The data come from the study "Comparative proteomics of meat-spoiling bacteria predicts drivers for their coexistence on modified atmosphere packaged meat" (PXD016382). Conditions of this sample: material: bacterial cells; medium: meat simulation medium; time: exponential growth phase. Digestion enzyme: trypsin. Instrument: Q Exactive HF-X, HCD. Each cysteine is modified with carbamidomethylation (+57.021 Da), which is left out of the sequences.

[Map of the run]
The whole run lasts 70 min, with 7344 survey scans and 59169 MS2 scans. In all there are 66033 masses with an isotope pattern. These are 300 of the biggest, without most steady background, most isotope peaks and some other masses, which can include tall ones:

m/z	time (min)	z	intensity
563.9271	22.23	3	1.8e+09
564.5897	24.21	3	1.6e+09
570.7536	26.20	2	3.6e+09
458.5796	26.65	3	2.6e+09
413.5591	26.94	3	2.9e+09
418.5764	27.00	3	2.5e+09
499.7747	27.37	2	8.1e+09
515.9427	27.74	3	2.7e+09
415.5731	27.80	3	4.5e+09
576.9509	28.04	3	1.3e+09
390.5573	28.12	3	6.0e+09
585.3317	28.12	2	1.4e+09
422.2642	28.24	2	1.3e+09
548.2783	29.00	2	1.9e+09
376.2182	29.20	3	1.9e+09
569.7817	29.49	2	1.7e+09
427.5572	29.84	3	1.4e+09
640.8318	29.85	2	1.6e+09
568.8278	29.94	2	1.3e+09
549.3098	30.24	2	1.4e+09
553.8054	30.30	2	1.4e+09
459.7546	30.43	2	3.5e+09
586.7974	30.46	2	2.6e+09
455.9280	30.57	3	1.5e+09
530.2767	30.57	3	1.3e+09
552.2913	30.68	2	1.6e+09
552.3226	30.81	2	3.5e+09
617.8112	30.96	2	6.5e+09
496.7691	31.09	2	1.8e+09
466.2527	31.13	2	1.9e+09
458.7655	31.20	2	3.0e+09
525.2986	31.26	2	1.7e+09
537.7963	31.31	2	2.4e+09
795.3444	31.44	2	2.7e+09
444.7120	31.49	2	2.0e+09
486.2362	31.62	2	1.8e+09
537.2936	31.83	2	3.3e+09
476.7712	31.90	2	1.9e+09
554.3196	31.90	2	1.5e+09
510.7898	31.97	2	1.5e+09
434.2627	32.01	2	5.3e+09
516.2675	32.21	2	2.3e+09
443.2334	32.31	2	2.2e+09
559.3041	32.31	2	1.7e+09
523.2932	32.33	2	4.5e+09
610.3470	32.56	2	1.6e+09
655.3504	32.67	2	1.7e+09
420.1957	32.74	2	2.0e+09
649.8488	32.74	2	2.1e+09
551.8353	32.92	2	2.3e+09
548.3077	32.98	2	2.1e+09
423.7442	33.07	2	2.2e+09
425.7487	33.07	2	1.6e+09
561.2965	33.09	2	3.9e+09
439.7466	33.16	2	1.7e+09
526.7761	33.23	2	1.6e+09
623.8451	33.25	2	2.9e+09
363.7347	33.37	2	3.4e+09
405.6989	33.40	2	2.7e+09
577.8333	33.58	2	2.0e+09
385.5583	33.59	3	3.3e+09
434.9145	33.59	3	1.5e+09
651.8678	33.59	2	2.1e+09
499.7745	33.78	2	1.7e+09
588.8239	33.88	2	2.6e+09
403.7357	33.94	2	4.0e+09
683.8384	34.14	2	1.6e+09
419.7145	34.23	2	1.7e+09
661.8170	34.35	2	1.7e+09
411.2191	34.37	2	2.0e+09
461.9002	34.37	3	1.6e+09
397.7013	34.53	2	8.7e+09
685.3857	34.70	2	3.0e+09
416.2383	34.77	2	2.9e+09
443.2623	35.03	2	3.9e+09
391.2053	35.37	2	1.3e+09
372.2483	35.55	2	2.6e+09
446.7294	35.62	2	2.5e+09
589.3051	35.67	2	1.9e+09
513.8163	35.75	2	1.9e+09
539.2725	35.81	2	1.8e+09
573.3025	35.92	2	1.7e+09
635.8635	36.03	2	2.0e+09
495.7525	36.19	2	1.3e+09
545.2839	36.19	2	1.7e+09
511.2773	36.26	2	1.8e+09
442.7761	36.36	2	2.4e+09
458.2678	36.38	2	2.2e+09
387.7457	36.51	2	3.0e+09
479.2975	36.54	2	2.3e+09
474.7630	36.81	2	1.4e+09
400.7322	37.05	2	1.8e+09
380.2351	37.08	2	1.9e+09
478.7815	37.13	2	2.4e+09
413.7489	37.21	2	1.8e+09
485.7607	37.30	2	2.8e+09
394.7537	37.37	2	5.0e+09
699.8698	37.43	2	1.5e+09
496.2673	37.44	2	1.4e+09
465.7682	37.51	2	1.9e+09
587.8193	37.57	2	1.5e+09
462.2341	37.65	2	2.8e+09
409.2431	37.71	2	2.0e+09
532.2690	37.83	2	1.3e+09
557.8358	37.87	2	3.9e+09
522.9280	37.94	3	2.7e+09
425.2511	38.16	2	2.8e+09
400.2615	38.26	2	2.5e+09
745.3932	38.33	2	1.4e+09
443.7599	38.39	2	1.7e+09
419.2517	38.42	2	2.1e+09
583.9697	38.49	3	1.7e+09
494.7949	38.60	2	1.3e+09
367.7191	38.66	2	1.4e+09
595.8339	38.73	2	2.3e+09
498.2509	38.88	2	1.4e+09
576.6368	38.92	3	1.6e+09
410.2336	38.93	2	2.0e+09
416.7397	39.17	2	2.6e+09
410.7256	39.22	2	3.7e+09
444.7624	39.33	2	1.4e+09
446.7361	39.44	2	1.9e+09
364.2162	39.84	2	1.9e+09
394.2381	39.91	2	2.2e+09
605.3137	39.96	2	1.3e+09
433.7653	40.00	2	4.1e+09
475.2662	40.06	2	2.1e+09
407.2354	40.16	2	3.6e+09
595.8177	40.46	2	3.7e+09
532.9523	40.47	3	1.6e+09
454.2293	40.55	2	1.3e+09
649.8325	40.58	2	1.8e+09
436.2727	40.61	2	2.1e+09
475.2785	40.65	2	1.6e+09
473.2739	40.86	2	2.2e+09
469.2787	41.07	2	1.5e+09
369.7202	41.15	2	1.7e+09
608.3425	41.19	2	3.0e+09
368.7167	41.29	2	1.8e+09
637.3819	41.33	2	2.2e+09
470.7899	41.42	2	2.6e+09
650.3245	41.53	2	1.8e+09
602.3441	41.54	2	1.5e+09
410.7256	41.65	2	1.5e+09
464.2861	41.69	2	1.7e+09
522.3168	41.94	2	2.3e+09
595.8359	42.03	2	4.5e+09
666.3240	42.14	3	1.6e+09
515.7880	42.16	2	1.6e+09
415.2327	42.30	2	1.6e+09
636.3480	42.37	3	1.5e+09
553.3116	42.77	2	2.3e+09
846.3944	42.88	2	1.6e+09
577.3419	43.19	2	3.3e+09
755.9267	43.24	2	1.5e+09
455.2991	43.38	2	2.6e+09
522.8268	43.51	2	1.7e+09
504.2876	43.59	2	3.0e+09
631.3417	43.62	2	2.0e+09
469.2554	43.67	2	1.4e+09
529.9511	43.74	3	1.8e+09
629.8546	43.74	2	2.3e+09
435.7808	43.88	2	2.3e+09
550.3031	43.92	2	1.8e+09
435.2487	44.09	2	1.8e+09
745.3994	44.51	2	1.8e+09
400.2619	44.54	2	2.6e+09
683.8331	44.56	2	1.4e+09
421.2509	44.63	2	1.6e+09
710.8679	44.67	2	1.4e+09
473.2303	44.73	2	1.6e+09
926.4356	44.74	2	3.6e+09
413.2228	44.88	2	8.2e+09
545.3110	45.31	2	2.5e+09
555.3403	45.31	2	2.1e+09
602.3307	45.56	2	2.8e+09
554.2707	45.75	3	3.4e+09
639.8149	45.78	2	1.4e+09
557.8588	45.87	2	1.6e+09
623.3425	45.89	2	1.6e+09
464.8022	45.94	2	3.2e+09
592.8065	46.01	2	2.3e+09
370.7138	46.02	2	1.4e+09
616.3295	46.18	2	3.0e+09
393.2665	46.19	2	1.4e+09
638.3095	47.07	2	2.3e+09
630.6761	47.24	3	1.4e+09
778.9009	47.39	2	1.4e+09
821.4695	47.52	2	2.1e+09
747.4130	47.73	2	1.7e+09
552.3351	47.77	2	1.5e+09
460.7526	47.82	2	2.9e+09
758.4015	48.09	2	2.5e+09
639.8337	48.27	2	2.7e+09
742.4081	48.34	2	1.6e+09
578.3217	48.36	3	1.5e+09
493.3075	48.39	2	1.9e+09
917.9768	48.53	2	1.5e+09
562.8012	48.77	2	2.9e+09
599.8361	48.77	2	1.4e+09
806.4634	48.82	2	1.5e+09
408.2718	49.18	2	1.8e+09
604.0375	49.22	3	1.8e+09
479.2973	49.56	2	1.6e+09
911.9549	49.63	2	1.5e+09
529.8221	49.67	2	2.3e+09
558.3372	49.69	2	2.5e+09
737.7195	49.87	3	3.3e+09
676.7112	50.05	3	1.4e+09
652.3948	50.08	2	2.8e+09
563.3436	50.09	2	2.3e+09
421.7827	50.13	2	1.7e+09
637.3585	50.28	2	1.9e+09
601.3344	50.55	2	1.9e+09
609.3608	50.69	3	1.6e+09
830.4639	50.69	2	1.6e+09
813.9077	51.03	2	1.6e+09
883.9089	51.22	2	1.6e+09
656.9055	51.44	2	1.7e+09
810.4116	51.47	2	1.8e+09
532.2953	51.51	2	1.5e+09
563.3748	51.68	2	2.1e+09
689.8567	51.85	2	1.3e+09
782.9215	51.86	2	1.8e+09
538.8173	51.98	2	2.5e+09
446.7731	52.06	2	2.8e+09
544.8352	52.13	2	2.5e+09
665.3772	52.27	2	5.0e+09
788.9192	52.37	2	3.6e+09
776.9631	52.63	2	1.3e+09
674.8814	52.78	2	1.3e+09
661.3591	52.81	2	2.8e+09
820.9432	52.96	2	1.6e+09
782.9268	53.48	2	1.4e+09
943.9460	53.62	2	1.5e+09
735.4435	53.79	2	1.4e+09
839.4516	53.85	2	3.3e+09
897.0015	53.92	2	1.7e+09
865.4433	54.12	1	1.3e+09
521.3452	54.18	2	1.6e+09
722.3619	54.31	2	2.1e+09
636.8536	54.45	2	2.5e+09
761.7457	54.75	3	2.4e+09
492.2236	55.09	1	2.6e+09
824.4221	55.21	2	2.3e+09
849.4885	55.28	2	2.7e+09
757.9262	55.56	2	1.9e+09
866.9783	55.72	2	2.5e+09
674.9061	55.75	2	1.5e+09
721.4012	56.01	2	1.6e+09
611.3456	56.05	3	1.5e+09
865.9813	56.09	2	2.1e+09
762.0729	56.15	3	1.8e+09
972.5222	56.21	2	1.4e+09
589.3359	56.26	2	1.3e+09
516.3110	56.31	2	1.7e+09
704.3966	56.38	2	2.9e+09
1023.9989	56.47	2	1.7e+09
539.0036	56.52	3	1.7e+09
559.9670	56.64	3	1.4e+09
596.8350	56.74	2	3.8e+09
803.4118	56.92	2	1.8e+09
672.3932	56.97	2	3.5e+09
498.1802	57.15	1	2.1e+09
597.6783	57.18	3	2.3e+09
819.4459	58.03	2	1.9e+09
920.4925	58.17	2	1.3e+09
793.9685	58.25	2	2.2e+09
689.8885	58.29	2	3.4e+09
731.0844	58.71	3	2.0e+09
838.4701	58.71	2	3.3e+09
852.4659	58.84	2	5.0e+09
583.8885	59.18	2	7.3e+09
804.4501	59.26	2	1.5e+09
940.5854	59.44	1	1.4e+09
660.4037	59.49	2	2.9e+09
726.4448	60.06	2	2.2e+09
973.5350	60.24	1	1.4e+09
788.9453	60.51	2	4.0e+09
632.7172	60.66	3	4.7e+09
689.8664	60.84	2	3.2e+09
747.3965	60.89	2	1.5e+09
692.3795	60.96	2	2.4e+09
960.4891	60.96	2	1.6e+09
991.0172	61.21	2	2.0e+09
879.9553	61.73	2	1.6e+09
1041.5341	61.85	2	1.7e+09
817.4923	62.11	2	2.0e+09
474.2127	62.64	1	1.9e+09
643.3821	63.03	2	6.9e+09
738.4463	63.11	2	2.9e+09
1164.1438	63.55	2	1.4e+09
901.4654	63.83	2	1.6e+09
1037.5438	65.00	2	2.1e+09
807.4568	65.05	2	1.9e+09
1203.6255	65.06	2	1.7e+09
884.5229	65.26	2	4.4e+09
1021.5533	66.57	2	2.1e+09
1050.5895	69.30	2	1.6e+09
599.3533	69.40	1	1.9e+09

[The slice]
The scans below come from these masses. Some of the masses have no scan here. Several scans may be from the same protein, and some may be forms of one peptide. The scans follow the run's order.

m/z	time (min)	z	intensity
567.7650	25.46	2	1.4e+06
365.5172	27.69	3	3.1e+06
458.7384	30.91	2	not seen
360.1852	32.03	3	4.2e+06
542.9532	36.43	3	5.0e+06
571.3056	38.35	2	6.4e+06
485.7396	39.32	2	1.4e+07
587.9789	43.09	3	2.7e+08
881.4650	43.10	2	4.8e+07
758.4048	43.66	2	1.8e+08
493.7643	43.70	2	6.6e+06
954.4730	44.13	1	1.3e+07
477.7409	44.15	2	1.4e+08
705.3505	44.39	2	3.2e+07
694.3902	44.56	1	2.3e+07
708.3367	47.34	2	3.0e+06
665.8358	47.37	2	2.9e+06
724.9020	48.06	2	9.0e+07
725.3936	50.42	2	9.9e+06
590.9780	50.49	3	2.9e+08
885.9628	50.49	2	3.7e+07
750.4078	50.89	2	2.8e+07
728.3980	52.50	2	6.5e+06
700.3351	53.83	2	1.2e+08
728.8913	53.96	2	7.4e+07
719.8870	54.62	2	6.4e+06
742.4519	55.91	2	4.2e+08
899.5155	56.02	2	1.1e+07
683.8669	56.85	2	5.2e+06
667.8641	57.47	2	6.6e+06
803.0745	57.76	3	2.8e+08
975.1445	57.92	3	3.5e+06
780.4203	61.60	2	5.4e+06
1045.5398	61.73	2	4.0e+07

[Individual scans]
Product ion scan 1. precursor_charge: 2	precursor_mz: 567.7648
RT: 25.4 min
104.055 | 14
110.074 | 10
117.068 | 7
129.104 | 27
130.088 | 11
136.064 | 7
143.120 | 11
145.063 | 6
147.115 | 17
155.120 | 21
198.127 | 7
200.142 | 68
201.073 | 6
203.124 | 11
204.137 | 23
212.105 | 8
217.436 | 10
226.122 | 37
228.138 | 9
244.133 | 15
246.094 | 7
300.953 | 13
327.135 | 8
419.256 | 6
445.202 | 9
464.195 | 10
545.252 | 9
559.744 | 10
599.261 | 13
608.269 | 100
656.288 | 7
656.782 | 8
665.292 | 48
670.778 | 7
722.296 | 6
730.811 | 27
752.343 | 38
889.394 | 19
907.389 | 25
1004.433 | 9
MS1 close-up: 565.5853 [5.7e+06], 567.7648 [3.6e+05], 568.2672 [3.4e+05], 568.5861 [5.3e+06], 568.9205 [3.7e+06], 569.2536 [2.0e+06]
Peak identities: none made
Candidate: no peptide assigned

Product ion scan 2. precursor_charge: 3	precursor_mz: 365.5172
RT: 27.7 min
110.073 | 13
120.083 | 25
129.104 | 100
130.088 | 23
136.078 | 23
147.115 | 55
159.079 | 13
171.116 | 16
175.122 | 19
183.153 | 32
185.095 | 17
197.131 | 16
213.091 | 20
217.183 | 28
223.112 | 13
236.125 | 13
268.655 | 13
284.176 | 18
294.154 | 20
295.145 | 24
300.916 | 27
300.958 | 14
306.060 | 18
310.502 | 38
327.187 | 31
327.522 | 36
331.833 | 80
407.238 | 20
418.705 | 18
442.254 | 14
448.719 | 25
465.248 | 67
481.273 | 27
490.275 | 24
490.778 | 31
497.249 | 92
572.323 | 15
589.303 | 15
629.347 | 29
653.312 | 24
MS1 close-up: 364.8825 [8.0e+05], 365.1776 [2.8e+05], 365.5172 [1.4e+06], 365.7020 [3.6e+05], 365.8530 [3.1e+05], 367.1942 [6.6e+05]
Peak identities: {"147.115": "y1", "294.154": "y2", "407.238": "y3", "653.312": "y5", "448.719": "y7^2", "497.249": "y8^2", "331.833": "y8^3", "129.104": "y1-H2O", "130.088": "y1-NH3", "465.248": "y8-CH4SO^2", "171.116": "a2"}
Candidate: TPDKDMLM[Oxidation]K - 98%
From: Putative HTH-type transcriptional regulator AnsR (BTBSAS_10023, A0A1D2KSM2)

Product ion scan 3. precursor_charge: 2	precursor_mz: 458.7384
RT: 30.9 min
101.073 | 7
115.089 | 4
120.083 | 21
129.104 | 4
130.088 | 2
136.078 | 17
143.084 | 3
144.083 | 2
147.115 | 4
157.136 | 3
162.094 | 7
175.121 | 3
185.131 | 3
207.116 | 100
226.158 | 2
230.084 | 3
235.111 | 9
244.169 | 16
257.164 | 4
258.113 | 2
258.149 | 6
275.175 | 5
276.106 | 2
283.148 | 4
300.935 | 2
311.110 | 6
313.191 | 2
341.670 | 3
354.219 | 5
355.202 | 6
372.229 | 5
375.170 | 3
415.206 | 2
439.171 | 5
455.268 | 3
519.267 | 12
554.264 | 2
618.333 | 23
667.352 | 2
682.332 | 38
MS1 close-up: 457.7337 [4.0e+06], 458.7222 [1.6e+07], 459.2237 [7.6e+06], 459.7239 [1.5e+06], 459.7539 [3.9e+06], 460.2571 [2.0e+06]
Peak identities: none made
Candidate: no peptide assigned

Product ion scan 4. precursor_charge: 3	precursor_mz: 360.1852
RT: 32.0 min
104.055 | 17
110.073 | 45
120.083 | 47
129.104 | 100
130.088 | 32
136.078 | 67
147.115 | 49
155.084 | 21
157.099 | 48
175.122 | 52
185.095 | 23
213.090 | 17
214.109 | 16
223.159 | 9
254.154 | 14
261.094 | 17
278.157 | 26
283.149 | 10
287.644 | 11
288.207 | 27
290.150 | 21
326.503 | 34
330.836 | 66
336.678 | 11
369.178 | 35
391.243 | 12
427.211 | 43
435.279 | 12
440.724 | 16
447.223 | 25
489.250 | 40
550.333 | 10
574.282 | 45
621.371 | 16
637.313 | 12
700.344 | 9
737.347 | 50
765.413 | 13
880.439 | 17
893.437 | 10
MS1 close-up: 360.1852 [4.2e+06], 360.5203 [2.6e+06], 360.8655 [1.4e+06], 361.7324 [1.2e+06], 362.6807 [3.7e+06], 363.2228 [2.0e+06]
Compared with scan 2, this peptide measures about 16.00 Da lighter. Shared peaks include that scan's y1. Moved by the same mass, divided by the ion's charge: scan 2's y2 to 278.157, y3 to 391.243, y5 to 637.313, y7^2 to 440.724, y8^2 to 489.250.
Peak identities: {"147.115": "y1", "278.157": "y2", "391.243": "y3", "637.313": "y5", "765.413": "y6", "880.439": "y7", "440.724": "y7^2", "489.250": "y8^2", "326.503": "y8^3", "129.104": "y1-H2O", "130.088": "y1-NH3", "700.344": "int PDKDML", "104.055": "M immonium"}
Candidate: TPDKDMLMK - 99%
From: Putative HTH-type transcriptional regulator AnsR (BTBSAS_10023, A0A1D2KSM2)
Probable co-eluting peptide: SPGVYFHDR (3+), giving y1 175.122, b2 185.095, y2 290.150, y3 427.211, y4 574.282, y5 737.347, y7 893.437

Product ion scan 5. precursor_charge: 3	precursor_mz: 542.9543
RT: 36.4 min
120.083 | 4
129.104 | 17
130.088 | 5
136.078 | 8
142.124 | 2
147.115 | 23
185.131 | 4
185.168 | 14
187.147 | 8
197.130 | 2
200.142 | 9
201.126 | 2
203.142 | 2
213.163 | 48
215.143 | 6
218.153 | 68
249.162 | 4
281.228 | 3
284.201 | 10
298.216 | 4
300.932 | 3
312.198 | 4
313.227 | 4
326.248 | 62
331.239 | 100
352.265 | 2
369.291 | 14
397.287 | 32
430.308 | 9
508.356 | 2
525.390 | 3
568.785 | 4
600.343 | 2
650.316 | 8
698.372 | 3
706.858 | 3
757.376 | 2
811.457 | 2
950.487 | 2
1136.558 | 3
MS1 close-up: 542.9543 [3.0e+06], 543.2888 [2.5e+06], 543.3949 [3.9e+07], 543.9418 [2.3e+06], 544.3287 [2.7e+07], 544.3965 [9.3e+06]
Peak identities: {"147.115": "y1", "950.487": "y9", "1136.558": "y11", "568.785": "y11^2", "650.316": "y12^2", "706.858": "y13^2", "757.376": "y14^2", "215.143": "b2", "129.104": "y1-H2O", "130.088": "y1-NH3", "197.130": "b2-H2O", "187.147": "a2", "136.078": "Y immonium"}
Candidate: ITLYGEDEASKATTK - 90%
From: Valine--tRNA ligase (valS, A0A291C1F8)

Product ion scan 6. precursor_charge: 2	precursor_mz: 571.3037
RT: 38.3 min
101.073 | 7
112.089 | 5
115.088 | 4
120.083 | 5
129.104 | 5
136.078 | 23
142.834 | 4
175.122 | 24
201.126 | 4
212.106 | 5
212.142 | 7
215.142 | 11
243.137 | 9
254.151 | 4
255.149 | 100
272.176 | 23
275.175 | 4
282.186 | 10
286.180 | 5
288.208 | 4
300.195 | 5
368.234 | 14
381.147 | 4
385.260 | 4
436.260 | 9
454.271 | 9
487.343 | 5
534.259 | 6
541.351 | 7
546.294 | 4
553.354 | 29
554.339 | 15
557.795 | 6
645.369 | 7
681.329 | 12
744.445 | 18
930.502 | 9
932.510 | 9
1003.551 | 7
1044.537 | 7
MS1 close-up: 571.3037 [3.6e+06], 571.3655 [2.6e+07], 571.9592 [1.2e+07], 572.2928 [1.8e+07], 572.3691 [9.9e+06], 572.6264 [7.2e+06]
Peak identities: {"175.122": "y1", "288.208": "y2", "546.294": "y4", "645.369": "y5", "744.445": "y6", "930.502": "y8", "1044.537": "y9", "212.106": "b2", "381.147": "b4-NH3", "112.089": "R-NH3 immonium"}
Candidate: PNGEVVEELR - 90%
From: Phosphoglycerate kinase (pgk, A0A1D2KJJ8)

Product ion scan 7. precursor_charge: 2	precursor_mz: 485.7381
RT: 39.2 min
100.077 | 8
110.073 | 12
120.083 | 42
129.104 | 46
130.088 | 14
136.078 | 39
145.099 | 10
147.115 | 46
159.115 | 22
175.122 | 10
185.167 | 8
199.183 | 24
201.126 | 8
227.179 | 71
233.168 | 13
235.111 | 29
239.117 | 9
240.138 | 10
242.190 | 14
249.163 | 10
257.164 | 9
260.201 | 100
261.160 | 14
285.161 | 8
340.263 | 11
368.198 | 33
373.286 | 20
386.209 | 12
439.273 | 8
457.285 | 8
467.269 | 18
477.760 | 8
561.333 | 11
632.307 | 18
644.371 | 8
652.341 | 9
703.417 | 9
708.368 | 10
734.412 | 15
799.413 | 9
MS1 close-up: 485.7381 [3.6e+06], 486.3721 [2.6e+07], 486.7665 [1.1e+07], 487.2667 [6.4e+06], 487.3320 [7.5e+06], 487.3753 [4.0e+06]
Peak identities: {"147.115": "y1", "561.333": "y5", "708.368": "y6", "130.088": "y1-NH3", "201.126": "y2-NH3", "235.111": "a2", "120.083": "F immonium"}
Candidate: DFM[Oxidation]LETAK - 90%
From: Peptidase M28 (CNY62_08980, A0A1D2K8P4)

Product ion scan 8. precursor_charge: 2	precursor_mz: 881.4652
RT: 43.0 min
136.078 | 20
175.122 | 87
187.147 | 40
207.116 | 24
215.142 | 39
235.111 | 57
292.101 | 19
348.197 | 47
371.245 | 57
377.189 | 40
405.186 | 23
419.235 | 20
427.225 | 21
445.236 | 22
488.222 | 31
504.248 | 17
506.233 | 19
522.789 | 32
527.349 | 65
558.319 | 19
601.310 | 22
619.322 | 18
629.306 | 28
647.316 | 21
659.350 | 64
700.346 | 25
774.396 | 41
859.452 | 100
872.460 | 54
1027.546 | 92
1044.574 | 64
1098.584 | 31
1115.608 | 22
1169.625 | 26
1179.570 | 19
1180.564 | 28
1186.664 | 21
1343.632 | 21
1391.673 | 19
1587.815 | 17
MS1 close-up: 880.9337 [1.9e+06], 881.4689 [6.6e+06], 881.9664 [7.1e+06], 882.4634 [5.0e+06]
Peak identities: {"175.122": "y1", "371.245": "y3", "527.349": "y4", "1044.574": "y9", "522.789": "y9^2", "1115.608": "y10", "659.350": "y12^2", "774.396": "y14^2", "215.142": "b2", "445.236": "b4", "647.316": "b6", "1391.673": "b13", "1587.815": "b15", "1027.546": "y9-NH3", "1098.584": "y10-NH3", "1169.625": "y11-NH3", "427.225": "b4-H2O", "629.306": "b6-H2O", "700.346": "b7-H2O", "187.147": "a2", "619.322": "a6", "872.460": "parent-H2O^2"}
Candidate: TLTEMAAPSGFERPVR - 90%
From: Peptidase M28 (CNY62_08980, A0A1D2K8P4)
Probable co-eluting peptide: AYLAYSSSSVDIDNQK (2+), giving b2 235.111, b3 348.197, b4 419.235, y4 504.248, y11 1179.570

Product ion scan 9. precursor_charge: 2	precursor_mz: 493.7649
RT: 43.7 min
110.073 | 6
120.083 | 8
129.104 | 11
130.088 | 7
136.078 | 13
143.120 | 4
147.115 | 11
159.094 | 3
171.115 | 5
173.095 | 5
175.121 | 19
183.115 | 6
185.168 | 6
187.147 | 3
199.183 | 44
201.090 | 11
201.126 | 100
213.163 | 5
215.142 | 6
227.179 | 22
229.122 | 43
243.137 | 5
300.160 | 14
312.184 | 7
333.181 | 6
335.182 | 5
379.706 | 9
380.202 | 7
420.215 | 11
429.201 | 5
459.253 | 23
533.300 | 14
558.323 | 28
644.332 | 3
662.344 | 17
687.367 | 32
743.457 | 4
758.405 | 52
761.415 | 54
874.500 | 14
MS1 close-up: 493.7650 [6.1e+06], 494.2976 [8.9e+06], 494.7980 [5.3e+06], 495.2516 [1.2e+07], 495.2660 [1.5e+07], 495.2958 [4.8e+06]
Peak identities: {"175.121": "y1", "312.184": "y2", "459.253": "y3", "558.323": "y4", "687.367": "y5", "758.405": "y6", "379.706": "y6^2", "229.122": "b2", "300.160": "b3", "429.201": "b4", "335.182": "y5-H2O^2", "201.126": "a2", "173.095": "int AE-CO", "201.090": "int AE", "110.073": "H immonium", "120.083": "F immonium"}
Candidate: DLAEVFHR - 99%
From: MarR family transcriptional regulator (BTBSAS_10050, A0A1D2LLG5)

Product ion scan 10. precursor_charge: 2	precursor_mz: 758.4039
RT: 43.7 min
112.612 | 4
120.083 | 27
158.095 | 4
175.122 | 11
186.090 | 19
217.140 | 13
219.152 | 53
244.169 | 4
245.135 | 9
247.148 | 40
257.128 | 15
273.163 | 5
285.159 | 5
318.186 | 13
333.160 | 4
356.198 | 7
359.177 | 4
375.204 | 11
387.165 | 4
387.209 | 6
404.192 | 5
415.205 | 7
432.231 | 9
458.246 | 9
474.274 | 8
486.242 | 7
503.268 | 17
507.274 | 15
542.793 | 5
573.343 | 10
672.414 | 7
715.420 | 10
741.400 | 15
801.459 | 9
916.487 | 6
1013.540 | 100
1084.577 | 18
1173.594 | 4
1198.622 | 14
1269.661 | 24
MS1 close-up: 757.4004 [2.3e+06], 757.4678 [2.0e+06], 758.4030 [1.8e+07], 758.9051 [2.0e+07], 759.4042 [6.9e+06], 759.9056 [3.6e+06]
Peak identities: {"175.122": "y1", "375.204": "y3", "474.274": "y4", "573.343": "y5", "672.414": "y6", "801.459": "y7", "916.487": "y8", "1013.540": "y9", "507.274": "y9^2", "1084.577": "y10", "542.793": "y10^2", "1198.622": "y11", "1269.661": "y12", "247.148": "b2", "318.186": "b3", "432.231": "b4", "503.268": "b5", "158.095": "y1-NH3", "415.205": "b4-NH3", "486.242": "b5-NH3", "219.152": "a2", "186.090": "int AN", "257.128": "int ANA", "285.159": "int VAN", "356.198": "int VANA", "120.083": "F immonium"}
Candidate: FVANAPDEVVVAER - 99%
From: Valine--tRNA ligase (valS, A0A291C1F8)

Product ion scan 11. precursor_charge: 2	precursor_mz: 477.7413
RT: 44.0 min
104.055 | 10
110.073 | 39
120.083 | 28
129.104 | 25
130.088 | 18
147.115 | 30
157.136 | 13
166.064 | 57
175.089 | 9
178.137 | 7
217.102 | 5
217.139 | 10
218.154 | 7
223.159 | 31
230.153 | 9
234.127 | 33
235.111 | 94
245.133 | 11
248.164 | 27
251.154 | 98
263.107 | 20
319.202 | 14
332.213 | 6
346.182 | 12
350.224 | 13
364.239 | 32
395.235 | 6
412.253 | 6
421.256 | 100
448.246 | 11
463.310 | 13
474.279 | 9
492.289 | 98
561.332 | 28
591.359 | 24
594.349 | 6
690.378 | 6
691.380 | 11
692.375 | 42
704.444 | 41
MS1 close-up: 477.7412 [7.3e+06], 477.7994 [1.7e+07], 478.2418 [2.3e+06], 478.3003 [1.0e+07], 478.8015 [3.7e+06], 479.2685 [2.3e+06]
Relative to scan 7, this peptide measures about 15.99 Da lighter. The peaks in common include that scan's y1 and y5. Shifted by that mass: that scan's y6 to 692.375.
Peak identities: {"147.115": "y1", "218.154": "y2", "319.202": "y3", "448.246": "y4", "561.332": "y5", "692.375": "y6", "263.107": "b2", "129.104": "y1-H2O", "130.088": "y1-NH3", "235.111": "a2", "104.055": "M immonium", "120.083": "F immonium"}
Candidate: DFMLETAK - 99%
From: Peptidase M28 (CNY62_08980, A0A1D2K8P4)
Probable co-eluting peptide: IHLVPFTK (2+), giving y2 248.164, b2 251.154, b3 364.239, y3 395.235, b4 463.310, y4 492.289, y5 591.359, y6 704.444

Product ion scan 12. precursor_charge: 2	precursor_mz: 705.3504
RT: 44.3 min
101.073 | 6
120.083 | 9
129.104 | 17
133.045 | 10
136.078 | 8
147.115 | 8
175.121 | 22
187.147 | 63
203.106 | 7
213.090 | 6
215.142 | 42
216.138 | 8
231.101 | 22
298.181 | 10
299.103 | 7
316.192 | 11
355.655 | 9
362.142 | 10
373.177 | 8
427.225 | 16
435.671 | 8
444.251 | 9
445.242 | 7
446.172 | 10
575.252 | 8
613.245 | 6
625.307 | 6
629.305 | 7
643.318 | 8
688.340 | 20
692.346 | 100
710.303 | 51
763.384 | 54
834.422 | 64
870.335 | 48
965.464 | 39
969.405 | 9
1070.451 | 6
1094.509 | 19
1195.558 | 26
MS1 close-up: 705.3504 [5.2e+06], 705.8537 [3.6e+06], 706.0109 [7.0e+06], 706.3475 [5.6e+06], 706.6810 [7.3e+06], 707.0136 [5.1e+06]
Against scan 8, the neutral mass is about 352.23 Da lighter. Shared peaks include that scan's b2 and y1. Shifted by that mass: that scan's y9 to 692.346 (y6 here), y10 to 763.384 (y7 here).
Peak identities: {"175.121": "y1", "692.346": "y6", "763.384": "y7", "834.422": "y8", "965.464": "y9", "1094.509": "y10", "1195.558": "y11", "215.142": "b2", "316.192": "b3", "298.181": "b3-H2O", "427.225": "b4-H2O", "629.305": "b6-H2O", "187.147": "a2", "203.106": "int TE-CO", "213.090": "int TE-H2O", "231.101": "int TE", "362.142": "int TEM", "120.083": "F immonium"}
Candidate: TLTEMAAPSGFER - 99%
From: Peptidase M28 (CNY62_08980, A0A1D2K8P4)

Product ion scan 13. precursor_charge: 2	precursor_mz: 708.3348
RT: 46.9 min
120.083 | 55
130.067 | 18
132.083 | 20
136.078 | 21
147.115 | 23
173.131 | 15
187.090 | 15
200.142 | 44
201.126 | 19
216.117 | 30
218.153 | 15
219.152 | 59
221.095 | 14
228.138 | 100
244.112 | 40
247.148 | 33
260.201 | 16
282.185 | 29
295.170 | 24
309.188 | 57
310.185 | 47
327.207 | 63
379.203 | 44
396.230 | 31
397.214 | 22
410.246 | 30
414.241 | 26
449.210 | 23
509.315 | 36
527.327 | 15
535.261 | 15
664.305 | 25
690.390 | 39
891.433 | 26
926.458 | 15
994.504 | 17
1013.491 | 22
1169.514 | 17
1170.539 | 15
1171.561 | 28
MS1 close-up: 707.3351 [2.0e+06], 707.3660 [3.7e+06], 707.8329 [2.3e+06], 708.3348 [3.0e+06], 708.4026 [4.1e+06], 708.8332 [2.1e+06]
Peak identities: {"147.115": "y1", "218.153": "y2", "535.261": "y5", "664.305": "y6", "891.433": "y8", "1169.514": "y10", "247.148": "b2", "200.142": "y2-H2O", "201.126": "y2-NH3", "219.152": "a2", "120.083": "F immonium"}
Candidate: FVMM[Oxidation]NIEGMEAK - 80% or FVM[Oxidation]MNIEGMEAK - 20%
The fragments leave the site open.
From: Valine--tRNA ligase (valS, A0A291C1F8)

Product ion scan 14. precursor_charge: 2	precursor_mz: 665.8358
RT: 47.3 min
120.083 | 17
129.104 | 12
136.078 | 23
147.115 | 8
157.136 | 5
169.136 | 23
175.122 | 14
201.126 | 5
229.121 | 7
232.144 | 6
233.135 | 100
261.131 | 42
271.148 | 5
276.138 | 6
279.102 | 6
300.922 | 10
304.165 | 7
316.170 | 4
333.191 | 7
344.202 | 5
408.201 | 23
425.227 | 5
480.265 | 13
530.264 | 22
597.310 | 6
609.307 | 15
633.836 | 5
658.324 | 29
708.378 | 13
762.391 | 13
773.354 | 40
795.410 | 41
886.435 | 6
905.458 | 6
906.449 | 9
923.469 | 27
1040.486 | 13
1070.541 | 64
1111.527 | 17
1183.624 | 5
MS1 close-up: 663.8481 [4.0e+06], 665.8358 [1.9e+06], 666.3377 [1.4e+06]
Peak identities: {"175.122": "y1", "232.144": "y2", "333.191": "y3", "480.265": "y4", "609.307": "y5", "708.378": "y6", "795.410": "y7", "923.469": "y8", "1070.541": "y9", "1183.624": "y10", "261.131": "b2", "408.201": "b3", "316.170": "y3-NH3", "905.458": "y8-H2O", "906.449": "y8-NH3", "344.202": "b3-CH4SO", "233.135": "a2", "633.836": "parent-CH4SO^2", "201.126": "int VE-CO", "229.121": "int VE", "276.138": "int FQ", "120.083": "F immonium"}
Candidate: M[Oxidation]IFQSVEFTGR - 99%
From: Valine--tRNA ligase (valS, A0A291C1F8)
Probable co-eluting peptide: KGFAEASAYDAIDGAPEER (3+), giving y2 304.165, y4 530.264, y6 658.324, b8 762.391, y7 773.354, y8 886.435, b10 1040.486, b11 1111.527

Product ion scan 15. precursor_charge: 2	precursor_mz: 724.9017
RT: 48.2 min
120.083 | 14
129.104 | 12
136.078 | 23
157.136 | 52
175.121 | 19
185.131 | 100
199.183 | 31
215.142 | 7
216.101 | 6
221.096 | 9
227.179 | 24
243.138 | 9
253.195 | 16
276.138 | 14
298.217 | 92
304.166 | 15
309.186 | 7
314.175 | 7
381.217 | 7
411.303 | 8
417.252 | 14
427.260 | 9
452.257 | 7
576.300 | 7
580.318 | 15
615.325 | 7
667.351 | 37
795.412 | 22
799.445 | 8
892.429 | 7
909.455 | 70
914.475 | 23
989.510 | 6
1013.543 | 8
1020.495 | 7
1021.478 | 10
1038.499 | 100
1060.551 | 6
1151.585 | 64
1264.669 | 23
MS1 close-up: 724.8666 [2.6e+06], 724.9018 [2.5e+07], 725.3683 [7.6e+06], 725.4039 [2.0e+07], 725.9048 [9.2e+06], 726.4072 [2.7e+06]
Peak identities: {"175.121": "y1", "304.166": "y2", "417.252": "y3", "580.318": "y4", "667.351": "y5", "795.412": "y6", "909.455": "y7", "1038.499": "y8", "1151.585": "y9", "576.300": "y9^2", "1264.669": "y10", "185.131": "b2", "298.217": "b3", "411.303": "b4", "892.429": "y7-NH3", "1020.495": "y8-H2O", "1021.478": "y8-NH3", "157.136": "a2", "199.183": "int LL-CO", "215.142": "int LE-CO", "216.101": "int QS", "227.179": "int LL", "243.138": "int LE", "136.078": "Y immonium"}
Candidate: ALLLENQSYIER - 99%
From: Valine--tRNA ligase (valS, A0A291C1F8)
Probable co-eluting peptide: YGTNVDALYAYAK (2+), giving b2 221.096, y3 381.217, y4 452.257, y5 615.325, y7 799.445, y8 914.475, y9 1013.543

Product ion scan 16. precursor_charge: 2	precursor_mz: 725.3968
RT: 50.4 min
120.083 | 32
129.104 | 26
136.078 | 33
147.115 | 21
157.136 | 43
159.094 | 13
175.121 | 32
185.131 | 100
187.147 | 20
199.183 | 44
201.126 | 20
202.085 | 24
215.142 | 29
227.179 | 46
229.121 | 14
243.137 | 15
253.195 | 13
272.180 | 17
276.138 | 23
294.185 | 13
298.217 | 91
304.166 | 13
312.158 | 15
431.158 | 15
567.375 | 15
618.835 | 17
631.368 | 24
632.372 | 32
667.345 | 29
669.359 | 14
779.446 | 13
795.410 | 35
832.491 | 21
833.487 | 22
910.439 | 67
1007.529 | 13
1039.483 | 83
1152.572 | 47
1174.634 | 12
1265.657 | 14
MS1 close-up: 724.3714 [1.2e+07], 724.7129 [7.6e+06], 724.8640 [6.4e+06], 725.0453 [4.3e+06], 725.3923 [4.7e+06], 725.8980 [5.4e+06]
Against scan 15, this peptide measures about 0.99 Da heavier. Recurring here: scan 15's b2, b3, y1, y2, y5 and y6. Moved by the same mass: that scan's y7 to 910.439, y8 to 1039.483, y9 to 1152.572, y10 to 1265.657.
Peak identities: {"175.121": "y1", "304.166": "y2", "667.345": "y5", "795.410": "y6", "910.439": "y7", "1039.483": "y8", "1152.572": "y9", "1265.657": "y10", "185.131": "b2", "298.217": "b3", "157.136": "a2", "199.183": "int LL-CO", "215.142": "int LE-CO", "227.179": "int LL", "243.137": "int LE", "136.078": "Y immonium"}
Candidate: ALLLEN[Deamidated]QSYIER - 99%
From: Valine--tRNA ligase (valS, A0A291C1F8)

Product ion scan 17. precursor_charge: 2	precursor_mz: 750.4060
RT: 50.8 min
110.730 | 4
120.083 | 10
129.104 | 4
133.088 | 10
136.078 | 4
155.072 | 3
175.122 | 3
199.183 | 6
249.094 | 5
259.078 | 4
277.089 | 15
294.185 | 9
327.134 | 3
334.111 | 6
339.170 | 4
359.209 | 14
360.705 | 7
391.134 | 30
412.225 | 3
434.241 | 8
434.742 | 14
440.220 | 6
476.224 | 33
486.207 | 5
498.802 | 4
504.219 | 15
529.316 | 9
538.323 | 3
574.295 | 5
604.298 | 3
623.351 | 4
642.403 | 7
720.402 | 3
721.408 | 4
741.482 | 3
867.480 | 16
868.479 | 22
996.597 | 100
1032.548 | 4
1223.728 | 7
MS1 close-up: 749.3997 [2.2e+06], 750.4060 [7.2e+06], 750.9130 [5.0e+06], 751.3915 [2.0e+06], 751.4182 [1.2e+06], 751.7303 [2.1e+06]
Peak identities: {"175.122": "y1", "359.209": "y3", "529.316": "y5", "642.403": "y6", "996.597": "y10", "498.802": "y10^2", "1223.728": "y13", "277.089": "b2", "334.111": "b3", "391.134": "b4", "504.219": "b5", "259.078": "b2-H2O", "327.134": "b4-CH4SO", "440.220": "b5-CH4SO", "486.207": "b5-H2O", "249.094": "a2", "476.224": "a5"}
Candidate: M[Oxidation]EGGIPSAVIGLPSR - 99%
From: Peptidase M28 (CNY62_08980, A0A1D2K8P4)

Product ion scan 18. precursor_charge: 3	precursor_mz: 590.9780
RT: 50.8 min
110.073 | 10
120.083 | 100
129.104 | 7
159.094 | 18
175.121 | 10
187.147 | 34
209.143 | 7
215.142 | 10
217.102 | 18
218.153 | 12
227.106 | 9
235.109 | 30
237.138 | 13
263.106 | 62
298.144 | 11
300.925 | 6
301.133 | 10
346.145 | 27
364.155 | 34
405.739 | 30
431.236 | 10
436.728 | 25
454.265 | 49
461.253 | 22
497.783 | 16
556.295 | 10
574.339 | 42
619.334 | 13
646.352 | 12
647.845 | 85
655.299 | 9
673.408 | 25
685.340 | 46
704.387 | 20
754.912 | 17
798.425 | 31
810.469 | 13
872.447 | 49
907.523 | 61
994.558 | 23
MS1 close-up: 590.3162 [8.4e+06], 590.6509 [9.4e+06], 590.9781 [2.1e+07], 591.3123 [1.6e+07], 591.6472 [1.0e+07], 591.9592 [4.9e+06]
Peak identities: {"175.121": "y1", "461.253": "y4", "574.339": "y5", "673.408": "y6", "810.469": "y7", "405.739": "y7^2", "907.523": "y8", "454.265": "y8^2", "994.558": "y9", "497.783": "y9^2", "619.334": "y11^2", "647.845": "y12^2", "704.387": "y13^2", "754.912": "y14^2", "263.106": "b2", "364.155": "b3", "346.145": "b3-H2O", "235.109": "a2", "187.147": "int TL-CO", "215.142": "int TL", "301.133": "int GGW", "110.073": "H immonium", "120.083": "F immonium", "159.094": "W immonium"}
Candidate: FDTLGGWSPHVLSAQR - 99%
From: Peptidase M28 (CNY62_08980, A0A1D2K8P4)
Probable co-eluting peptide: HVYGVEIVPEAIEDAK (3+), giving y2 218.153, b2 237.138, b5 556.295, y6 646.352, b6 685.340, b7 798.425, y8 872.447

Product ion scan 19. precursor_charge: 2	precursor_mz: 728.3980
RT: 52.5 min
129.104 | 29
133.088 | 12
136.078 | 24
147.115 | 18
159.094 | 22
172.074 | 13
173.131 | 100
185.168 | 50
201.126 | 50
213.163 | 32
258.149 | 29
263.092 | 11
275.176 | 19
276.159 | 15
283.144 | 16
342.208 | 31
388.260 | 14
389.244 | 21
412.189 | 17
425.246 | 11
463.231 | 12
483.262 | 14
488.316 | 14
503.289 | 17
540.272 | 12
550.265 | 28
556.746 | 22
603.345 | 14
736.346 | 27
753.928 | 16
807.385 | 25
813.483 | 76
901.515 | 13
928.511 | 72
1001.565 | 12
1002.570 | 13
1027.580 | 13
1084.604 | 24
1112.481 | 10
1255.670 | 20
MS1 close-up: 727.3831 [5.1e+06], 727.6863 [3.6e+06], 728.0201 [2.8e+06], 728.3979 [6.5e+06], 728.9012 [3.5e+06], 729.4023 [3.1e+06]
Peak identities: {"147.115": "y1", "276.159": "y2", "389.244": "y3", "488.316": "y4", "603.345": "y5", "813.483": "y7", "928.511": "y8", "1027.580": "y9", "1084.604": "y10", "1255.670": "y12", "201.126": "b2", "258.149": "b3", "129.104": "y1-H2O", "412.189": "b5-NH3", "173.131": "a2", "172.074": "int GN", "185.168": "int VI-CO", "213.163": "int VI", "342.208": "int VIE", "425.246": "int VDPI"}
Candidate: SLGNGVDPIDVIEK - 99%
From: Valine--tRNA ligase (valS, A0A291C1F8)

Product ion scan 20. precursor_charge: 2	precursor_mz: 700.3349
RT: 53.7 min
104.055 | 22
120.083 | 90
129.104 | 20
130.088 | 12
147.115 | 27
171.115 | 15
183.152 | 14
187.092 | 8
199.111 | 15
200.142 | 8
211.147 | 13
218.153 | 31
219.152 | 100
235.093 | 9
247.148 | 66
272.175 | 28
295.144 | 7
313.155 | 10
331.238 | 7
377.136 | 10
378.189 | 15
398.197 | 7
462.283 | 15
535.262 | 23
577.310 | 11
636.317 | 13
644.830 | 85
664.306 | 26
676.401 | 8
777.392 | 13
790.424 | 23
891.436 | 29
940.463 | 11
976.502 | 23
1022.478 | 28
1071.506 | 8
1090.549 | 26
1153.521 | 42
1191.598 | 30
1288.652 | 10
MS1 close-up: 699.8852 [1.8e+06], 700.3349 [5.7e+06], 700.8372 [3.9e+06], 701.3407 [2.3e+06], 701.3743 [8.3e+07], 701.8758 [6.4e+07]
Peak identities: {"147.115": "y1", "218.153": "y2", "535.262": "y5", "664.306": "y6", "777.392": "y7", "891.436": "y8", "1022.478": "y9", "1153.521": "y10", "247.148": "b2", "378.189": "b3", "129.104": "y1-H2O", "130.088": "y1-NH3", "200.142": "y2-H2O", "219.152": "a2", "377.136": "int MMN", "104.055": "M immonium", "120.083": "F immonium"}
Candidate: FVMMNIEGMEAK - 99%
From: Valine--tRNA ligase (valS, A0A291C1F8)

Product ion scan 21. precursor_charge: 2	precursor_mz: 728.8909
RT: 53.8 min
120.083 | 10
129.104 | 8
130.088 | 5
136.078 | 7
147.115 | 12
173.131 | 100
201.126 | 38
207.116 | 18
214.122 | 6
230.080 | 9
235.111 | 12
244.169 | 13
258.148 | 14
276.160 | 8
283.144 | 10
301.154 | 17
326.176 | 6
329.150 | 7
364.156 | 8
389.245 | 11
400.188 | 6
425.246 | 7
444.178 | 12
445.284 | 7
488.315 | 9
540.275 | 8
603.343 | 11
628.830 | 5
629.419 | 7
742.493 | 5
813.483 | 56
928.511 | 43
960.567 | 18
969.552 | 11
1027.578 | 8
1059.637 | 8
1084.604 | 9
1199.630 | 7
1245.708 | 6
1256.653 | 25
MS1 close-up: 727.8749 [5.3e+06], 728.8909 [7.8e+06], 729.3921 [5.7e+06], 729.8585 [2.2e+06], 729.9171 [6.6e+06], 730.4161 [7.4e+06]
Compared with scan 19, this peptide measures about 0.99 Da heavier. Shared peaks include scan 19's y2, y3, y4, y5, y7, y8, y9 and y10. Shifted by that mass: scan 19's y12 to 1256.653.
Peak identities: {"147.115": "y1", "276.160": "y2", "389.245": "y3", "488.315": "y4", "603.343": "y5", "813.483": "y7", "928.511": "y8", "1027.578": "y9", "1084.604": "y10", "1199.630": "y11", "1256.653": "y12", "628.830": "y12^2", "201.126": "b2", "258.148": "b3", "129.104": "y1-H2O", "130.088": "y1-NH3", "173.131": "a2", "230.080": "int GN[Deamidated]G", "326.176": "int DPI", "329.150": "int GN[Deamidated]GV", "425.246": "int VDPI"}
Candidate: SLGN[Deamidated]GVDPIDVIEK - 99%
From: Valine--tRNA ligase (valS, A0A291C1F8)

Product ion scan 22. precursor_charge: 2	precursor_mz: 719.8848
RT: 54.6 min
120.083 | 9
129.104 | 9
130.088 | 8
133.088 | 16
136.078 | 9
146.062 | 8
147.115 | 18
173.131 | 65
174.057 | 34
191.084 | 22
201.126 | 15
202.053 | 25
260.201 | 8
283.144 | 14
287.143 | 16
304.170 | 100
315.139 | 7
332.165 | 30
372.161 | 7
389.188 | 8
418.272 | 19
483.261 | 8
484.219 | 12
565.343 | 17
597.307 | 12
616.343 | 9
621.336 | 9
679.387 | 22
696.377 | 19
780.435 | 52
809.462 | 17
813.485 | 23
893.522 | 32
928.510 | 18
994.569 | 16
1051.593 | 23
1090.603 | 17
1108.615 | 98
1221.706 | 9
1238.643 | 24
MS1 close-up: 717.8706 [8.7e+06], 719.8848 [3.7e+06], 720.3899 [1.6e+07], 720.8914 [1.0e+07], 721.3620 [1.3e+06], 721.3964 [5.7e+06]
Peak identities: {"147.115": "y1", "813.485": "y7", "928.510": "y8", "1238.643": "y12", "201.126": "b2", "129.104": "y1-H2O", "130.088": "y1-NH3", "173.131": "a2"}
Candidate: SLGN[Ammonia-loss]GVDPIDVIEK - 35% or other - 65%
From: Valine--tRNA ligase (valS, A0A291C1F8), if the peptide is right

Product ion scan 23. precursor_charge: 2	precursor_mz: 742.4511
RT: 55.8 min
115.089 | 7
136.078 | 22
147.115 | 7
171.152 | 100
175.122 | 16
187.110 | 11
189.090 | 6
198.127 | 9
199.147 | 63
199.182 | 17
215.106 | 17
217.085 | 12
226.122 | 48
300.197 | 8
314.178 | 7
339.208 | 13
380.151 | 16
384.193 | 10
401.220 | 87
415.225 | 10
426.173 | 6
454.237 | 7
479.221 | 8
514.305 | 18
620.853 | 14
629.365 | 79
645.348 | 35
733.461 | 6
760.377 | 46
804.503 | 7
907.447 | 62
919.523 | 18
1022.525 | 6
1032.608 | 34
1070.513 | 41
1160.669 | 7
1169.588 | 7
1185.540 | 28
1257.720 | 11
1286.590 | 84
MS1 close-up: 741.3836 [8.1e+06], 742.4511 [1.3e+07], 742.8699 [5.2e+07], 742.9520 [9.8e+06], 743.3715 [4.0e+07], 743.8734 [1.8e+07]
Peak identities: {"147.115": "y1", "733.461": "y7", "919.523": "y9", "1032.608": "y10", "1160.669": "y11", "1257.720": "y12", "629.365": "y12^2", "620.853": "y12-NH3^2", "199.182": "a2"}
Candidate: LLPQLDATTIASIK - 90%
From: Peptidase M28 (CNY62_08980, A0A1D2K8P4)
Probable co-eluting peptide: VVTDYFDMIPER (2+), giving y1 175.122, b2 199.147, b3 300.197, y3 401.220, b4 415.225, y4 514.305, y5 645.348, y6 760.377, y7 907.447, y8 1070.513, y9 1185.540, y10 1286.590

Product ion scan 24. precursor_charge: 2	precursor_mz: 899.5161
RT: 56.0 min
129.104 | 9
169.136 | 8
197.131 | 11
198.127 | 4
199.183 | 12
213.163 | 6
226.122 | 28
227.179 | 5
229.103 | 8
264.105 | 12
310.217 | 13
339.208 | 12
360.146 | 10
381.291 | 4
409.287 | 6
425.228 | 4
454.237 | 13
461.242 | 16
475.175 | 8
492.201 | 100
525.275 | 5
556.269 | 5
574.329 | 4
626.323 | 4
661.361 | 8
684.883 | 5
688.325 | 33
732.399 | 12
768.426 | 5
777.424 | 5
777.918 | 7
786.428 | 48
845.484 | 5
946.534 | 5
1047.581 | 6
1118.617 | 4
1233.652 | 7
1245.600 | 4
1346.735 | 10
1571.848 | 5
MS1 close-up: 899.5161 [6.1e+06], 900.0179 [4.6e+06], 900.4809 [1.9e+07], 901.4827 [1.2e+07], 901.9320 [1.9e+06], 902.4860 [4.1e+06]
Relative to scan 23, the neutral mass is about 314.13 Da heavier. Shifted by that mass: scan 23's y1 to 461.242 (y4 here), y7 to 1047.581 (y10 here), y9 to 1233.652 (y12 here), y10 to 1346.735 (y13 here), y12 to 1571.848 (y15 here).
Peak identities: {"461.242": "y4", "574.329": "y5", "661.361": "y6", "732.399": "y7", "845.484": "y8", "946.534": "y9", "1047.581": "y10", "1118.617": "y11", "1233.652": "y12", "1346.735": "y13", "1571.848": "y15", "786.428": "y15^2", "227.179": "b2", "777.424": "y15-H2O^2", "777.918": "y15-NH3^2", "199.183": "a2", "339.208": "int LPQ", "454.237": "int PQLD", "525.275": "int PQLDA", "626.323": "int PQLDAT"}
Candidate: LLPQLDATTIASIKENA - 99%
From: Peptidase M28 (CNY62_08980, A0A1D2K8P4)

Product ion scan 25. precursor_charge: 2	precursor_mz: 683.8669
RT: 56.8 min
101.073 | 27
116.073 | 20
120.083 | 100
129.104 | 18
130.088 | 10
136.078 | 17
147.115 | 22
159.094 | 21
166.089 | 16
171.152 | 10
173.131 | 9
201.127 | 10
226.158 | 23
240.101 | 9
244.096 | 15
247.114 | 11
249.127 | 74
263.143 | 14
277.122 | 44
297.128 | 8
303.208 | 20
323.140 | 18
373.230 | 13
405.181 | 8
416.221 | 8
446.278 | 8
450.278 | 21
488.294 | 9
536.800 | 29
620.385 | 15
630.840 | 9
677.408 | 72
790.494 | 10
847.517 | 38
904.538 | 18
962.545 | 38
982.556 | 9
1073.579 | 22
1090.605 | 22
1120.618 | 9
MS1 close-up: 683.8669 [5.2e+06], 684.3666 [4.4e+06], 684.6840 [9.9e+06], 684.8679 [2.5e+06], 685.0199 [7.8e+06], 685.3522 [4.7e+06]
Peak identities: {"147.115": "y1", "303.208": "y3", "450.278": "y4", "620.385": "y6", "677.408": "y7", "790.494": "y8", "847.517": "y9", "962.545": "y10", "1090.605": "y11", "277.122": "b2", "405.181": "b3", "129.104": "y1-H2O", "130.088": "y1-NH3", "1073.579": "y11-NH3", "536.800": "y11-H2O^2", "249.127": "a2", "244.096": "int QD", "101.073": "Q immonium", "120.083": "F immonium"}
Candidate: FEQDGLGGLFGVK - 99%
From: Peptidase M28 (CNY62_08980, A0A1D2K8P4)

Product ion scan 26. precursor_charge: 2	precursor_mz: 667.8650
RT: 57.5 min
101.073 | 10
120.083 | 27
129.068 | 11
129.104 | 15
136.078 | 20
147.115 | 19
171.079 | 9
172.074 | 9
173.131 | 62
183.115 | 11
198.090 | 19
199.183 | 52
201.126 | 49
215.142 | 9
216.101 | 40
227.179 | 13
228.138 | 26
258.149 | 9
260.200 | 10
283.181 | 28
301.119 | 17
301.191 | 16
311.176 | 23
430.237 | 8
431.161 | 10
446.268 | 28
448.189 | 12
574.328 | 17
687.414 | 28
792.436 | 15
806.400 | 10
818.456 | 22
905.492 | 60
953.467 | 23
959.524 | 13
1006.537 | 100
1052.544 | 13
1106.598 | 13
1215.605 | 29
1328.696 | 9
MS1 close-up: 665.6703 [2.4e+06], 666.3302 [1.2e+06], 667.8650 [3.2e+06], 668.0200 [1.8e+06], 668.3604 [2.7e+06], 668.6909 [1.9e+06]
Peak identities: {"147.115": "y1", "446.268": "y4", "574.328": "y5", "687.414": "y6", "818.456": "y7", "905.492": "y8", "1006.537": "y9", "129.068": "b2", "216.101": "b3", "430.237": "b5", "129.104": "y1-H2O", "258.149": "y2-H2O", "198.090": "b3-H2O", "311.176": "b4-H2O", "101.073": "a2", "173.131": "int SI-CO", "183.115": "int SI-H2O", "201.126": "int SI", "215.142": "int IT"}
Candidate: GASITSMLQGLEK - 99%
From: MarR family transcriptional regulator (BTBSAS_10050, A0A1D2LLG5)

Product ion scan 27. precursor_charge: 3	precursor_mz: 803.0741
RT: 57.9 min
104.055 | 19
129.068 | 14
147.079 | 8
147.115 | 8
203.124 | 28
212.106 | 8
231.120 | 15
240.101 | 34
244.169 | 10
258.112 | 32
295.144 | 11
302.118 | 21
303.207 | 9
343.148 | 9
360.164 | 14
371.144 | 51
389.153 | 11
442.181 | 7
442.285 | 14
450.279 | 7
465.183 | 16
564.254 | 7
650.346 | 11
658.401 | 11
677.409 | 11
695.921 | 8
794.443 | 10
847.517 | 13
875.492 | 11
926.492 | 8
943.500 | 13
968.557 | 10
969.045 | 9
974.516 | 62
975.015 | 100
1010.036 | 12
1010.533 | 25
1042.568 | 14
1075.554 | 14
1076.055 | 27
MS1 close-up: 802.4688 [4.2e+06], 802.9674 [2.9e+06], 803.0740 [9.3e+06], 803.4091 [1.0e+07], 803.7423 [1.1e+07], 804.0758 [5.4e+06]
Against scan 25, the neutral mass is about 1040.48 Da heavier. The peaks in common include that scan's y1, y3, y4, y7 and y9.
Peak identities: {"147.115": "y1", "303.207": "y3", "450.279": "y4", "677.409": "y7", "847.517": "y9", "974.516": "y18^2", "1010.036": "y19^2", "1075.554": "y20^2", "258.112": "b2", "389.153": "b3", "240.101": "b2-H2O", "371.144": "b3-H2O", "442.181": "b4-H2O", "212.106": "int PN", "104.055": "M immonium", "975.015": "y18^2 13C", "1010.533": "y19^2 13C", "1076.055": "y20^2 13C"}
Candidate: EQMAPNVDRFEQDGLGGLFGVK - 90%
From: Peptidase M28 (CNY62_08980, A0A1D2K8P4)
Probable co-eluting peptide: DWYVVDATDVPLGR (2+), giving b2 302.118, y4 442.285, b3 465.183, b4 564.254, y9 943.500, y10 1042.568

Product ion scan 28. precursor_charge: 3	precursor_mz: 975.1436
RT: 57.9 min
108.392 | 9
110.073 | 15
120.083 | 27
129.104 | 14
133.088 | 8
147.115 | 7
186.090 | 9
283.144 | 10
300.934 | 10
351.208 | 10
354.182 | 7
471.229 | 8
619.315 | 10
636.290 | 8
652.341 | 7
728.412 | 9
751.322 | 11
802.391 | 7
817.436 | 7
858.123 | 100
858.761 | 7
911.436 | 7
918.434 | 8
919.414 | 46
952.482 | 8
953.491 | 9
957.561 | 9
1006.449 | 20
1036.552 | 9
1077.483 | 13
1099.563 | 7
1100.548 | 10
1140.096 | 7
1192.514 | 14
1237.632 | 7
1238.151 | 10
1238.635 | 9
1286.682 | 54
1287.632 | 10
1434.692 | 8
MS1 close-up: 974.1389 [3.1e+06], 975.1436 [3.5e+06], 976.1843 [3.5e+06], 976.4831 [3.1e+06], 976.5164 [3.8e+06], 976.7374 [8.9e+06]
Peak identities: {"147.115": "y1", "636.290": "y6", "751.322": "y7", "919.414": "y9", "1006.449": "y10", "1077.483": "y11", "1192.514": "y12", "471.229": "b6", "802.391": "b9", "1287.632": "b13", "1434.692": "b14", "129.104": "y1-H2O", "120.083": "F immonium"}
Candidate: GAEAAASMIKPEMFIALDASPAN[Deamidated]DTTGDK - 90%
From: Peptidase M28 (CNY62_08980, A0A1D2K8P4)

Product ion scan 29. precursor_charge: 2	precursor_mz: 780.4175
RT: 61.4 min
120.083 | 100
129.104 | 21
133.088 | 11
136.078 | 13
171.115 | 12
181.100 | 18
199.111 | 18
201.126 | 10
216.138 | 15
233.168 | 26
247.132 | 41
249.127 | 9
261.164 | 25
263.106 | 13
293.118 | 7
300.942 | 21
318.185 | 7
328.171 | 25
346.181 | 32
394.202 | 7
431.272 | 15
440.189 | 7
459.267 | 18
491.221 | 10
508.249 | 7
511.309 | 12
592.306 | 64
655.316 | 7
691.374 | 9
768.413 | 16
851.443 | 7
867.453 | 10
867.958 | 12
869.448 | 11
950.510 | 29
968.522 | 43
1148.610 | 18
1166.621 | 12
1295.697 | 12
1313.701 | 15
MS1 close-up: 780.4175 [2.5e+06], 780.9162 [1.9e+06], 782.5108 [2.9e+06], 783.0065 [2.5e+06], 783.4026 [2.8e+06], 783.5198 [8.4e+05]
Peak identities: none made
Candidate: unidentified

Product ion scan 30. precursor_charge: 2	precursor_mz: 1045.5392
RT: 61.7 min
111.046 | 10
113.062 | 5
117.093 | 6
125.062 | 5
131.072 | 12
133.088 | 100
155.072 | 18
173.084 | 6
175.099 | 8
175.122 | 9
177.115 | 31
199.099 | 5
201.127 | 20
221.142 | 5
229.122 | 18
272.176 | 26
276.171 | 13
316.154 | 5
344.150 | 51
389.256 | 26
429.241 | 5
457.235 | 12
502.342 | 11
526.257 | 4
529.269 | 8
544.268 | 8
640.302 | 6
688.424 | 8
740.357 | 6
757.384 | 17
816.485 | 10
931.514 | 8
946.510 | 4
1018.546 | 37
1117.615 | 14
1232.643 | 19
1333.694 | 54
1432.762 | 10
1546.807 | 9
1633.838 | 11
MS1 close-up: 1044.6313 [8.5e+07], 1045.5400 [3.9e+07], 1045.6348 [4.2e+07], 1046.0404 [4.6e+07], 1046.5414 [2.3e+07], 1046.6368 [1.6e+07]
Peak identities: {"175.122": "y1", "276.171": "y2", "389.256": "y3", "502.342": "y4", "688.424": "y5", "816.485": "y6", "931.514": "y7", "1018.546": "y8", "1117.615": "y9", "1232.643": "y10", "1333.694": "y11", "1432.762": "y12", "1546.807": "y13", "1633.838": "y14", "229.122": "b2", "344.150": "b3", "457.235": "b4", "544.268": "b5", "757.384": "b7", "526.257": "b5-H2O", "640.302": "b6-H2O", "740.357": "b7-NH3", "201.127": "a2", "316.154": "a3", "429.241": "a4"}
Candidate: DIDLSNVTDVSDQWILTR - 99%
From: Valine--tRNA ligase (valS, A0A291C1F8)

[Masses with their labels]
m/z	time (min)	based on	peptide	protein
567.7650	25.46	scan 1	unassigned	-
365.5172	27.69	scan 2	TPDKDMLM[Oxidation]K	Putative HTH-type transcriptional regulator AnsR (A0A1D2KSM2)
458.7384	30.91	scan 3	unassigned	-
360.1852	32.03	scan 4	TPDKDMLMK	Putative HTH-type transcriptional regulator AnsR (A0A1D2KSM2)
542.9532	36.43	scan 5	ITLYGEDEASKATTK	valS
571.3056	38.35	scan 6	PNGEVVEELR	pgk
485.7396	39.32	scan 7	DFM[Oxidation]LETAK	Peptidase M28 (A0A1D2K8P4)
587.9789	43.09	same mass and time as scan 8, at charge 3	TLTEMAAPSGFERPVR	Peptidase M28 (A0A1D2K8P4)
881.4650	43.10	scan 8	TLTEMAAPSGFERPVR	Peptidase M28 (A0A1D2K8P4)
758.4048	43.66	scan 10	FVANAPDEVVVAER	valS
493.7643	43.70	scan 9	DLAEVFHR	MarR family transcriptional regulator (A0A1D2LLG5)
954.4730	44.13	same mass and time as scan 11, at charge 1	DFMLETAK	Peptidase M28 (A0A1D2K8P4)
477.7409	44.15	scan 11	DFMLETAK	Peptidase M28 (A0A1D2K8P4)
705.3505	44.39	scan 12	TLTEMAAPSGFER	Peptidase M28 (A0A1D2K8P4)
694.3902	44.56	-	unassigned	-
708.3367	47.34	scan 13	FVMM[Oxidation]NIEGMEAK (site uncertain)	valS
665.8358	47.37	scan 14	M[Oxidation]IFQSVEFTGR	valS
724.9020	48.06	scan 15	ALLLENQSYIER	valS
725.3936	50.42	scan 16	ALLLEN[Deamidated]QSYIER	valS
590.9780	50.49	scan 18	FDTLGGWSPHVLSAQR	Peptidase M28 (A0A1D2K8P4)
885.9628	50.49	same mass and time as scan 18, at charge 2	FDTLGGWSPHVLSAQR	Peptidase M28 (A0A1D2K8P4)
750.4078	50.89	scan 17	M[Oxidation]EGGIPSAVIGLPSR	Peptidase M28 (A0A1D2K8P4)
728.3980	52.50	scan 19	SLGNGVDPIDVIEK	valS
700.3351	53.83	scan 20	FVMMNIEGMEAK	valS
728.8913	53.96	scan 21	SLGN[Deamidated]GVDPIDVIEK	valS
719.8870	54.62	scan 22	SLGN[Ammonia-loss]GVDPIDVIEK (only a guess)	valS, if the peptide is right
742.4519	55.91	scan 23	LLPQLDATTIASIK	Peptidase M28 (A0A1D2K8P4)
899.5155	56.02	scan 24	LLPQLDATTIASIKENA	Peptidase M28 (A0A1D2K8P4)
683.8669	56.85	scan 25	FEQDGLGGLFGVK	Peptidase M28 (A0A1D2K8P4)
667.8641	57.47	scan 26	GASITSMLQGLEK	MarR family transcriptional regulator (A0A1D2LLG5)
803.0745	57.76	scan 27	EQMAPNVDRFEQDGLGGLFGVK	Peptidase M28 (A0A1D2K8P4)
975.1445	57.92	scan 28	GAEAAASMIKPEMFIALDASPAN[Deamidated]DTTGDK	Peptidase M28 (A0A1D2K8P4)
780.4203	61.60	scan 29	unassigned	-
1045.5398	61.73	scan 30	DIDLSNVTDVSDQWILTR	valS

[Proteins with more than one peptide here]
- Scans 5, 10, 13, 14, 15, 16, 19, 20, 21 and 30: 7 peptides of Valine--tRNA ligase (valS, A0A291C1F8). These scans cover residues 494-504, 527-540, 583-612, 654-668, 763-774 and 843-856 of its 879 residues. Scan 22 may belong here too.
- Scans 7, 8, 11, 12, 17, 18, 23, 24, 25, 27 and 28: 10 peptides of Peptidase M28 (CNY62_08980, A0A1D2K8P4). These scans cover residues 11-26, 31-52, 84-99, 218-246, 273-280, 303-317 and 341-357 of its 357 residues.
- Scans 9 and 26: 2 peptides of MarR family transcriptional regulator (BTBSAS_10050, A0A1D2LLG5). These scans cover residues 59-66 and 68-80 of its 149 residues.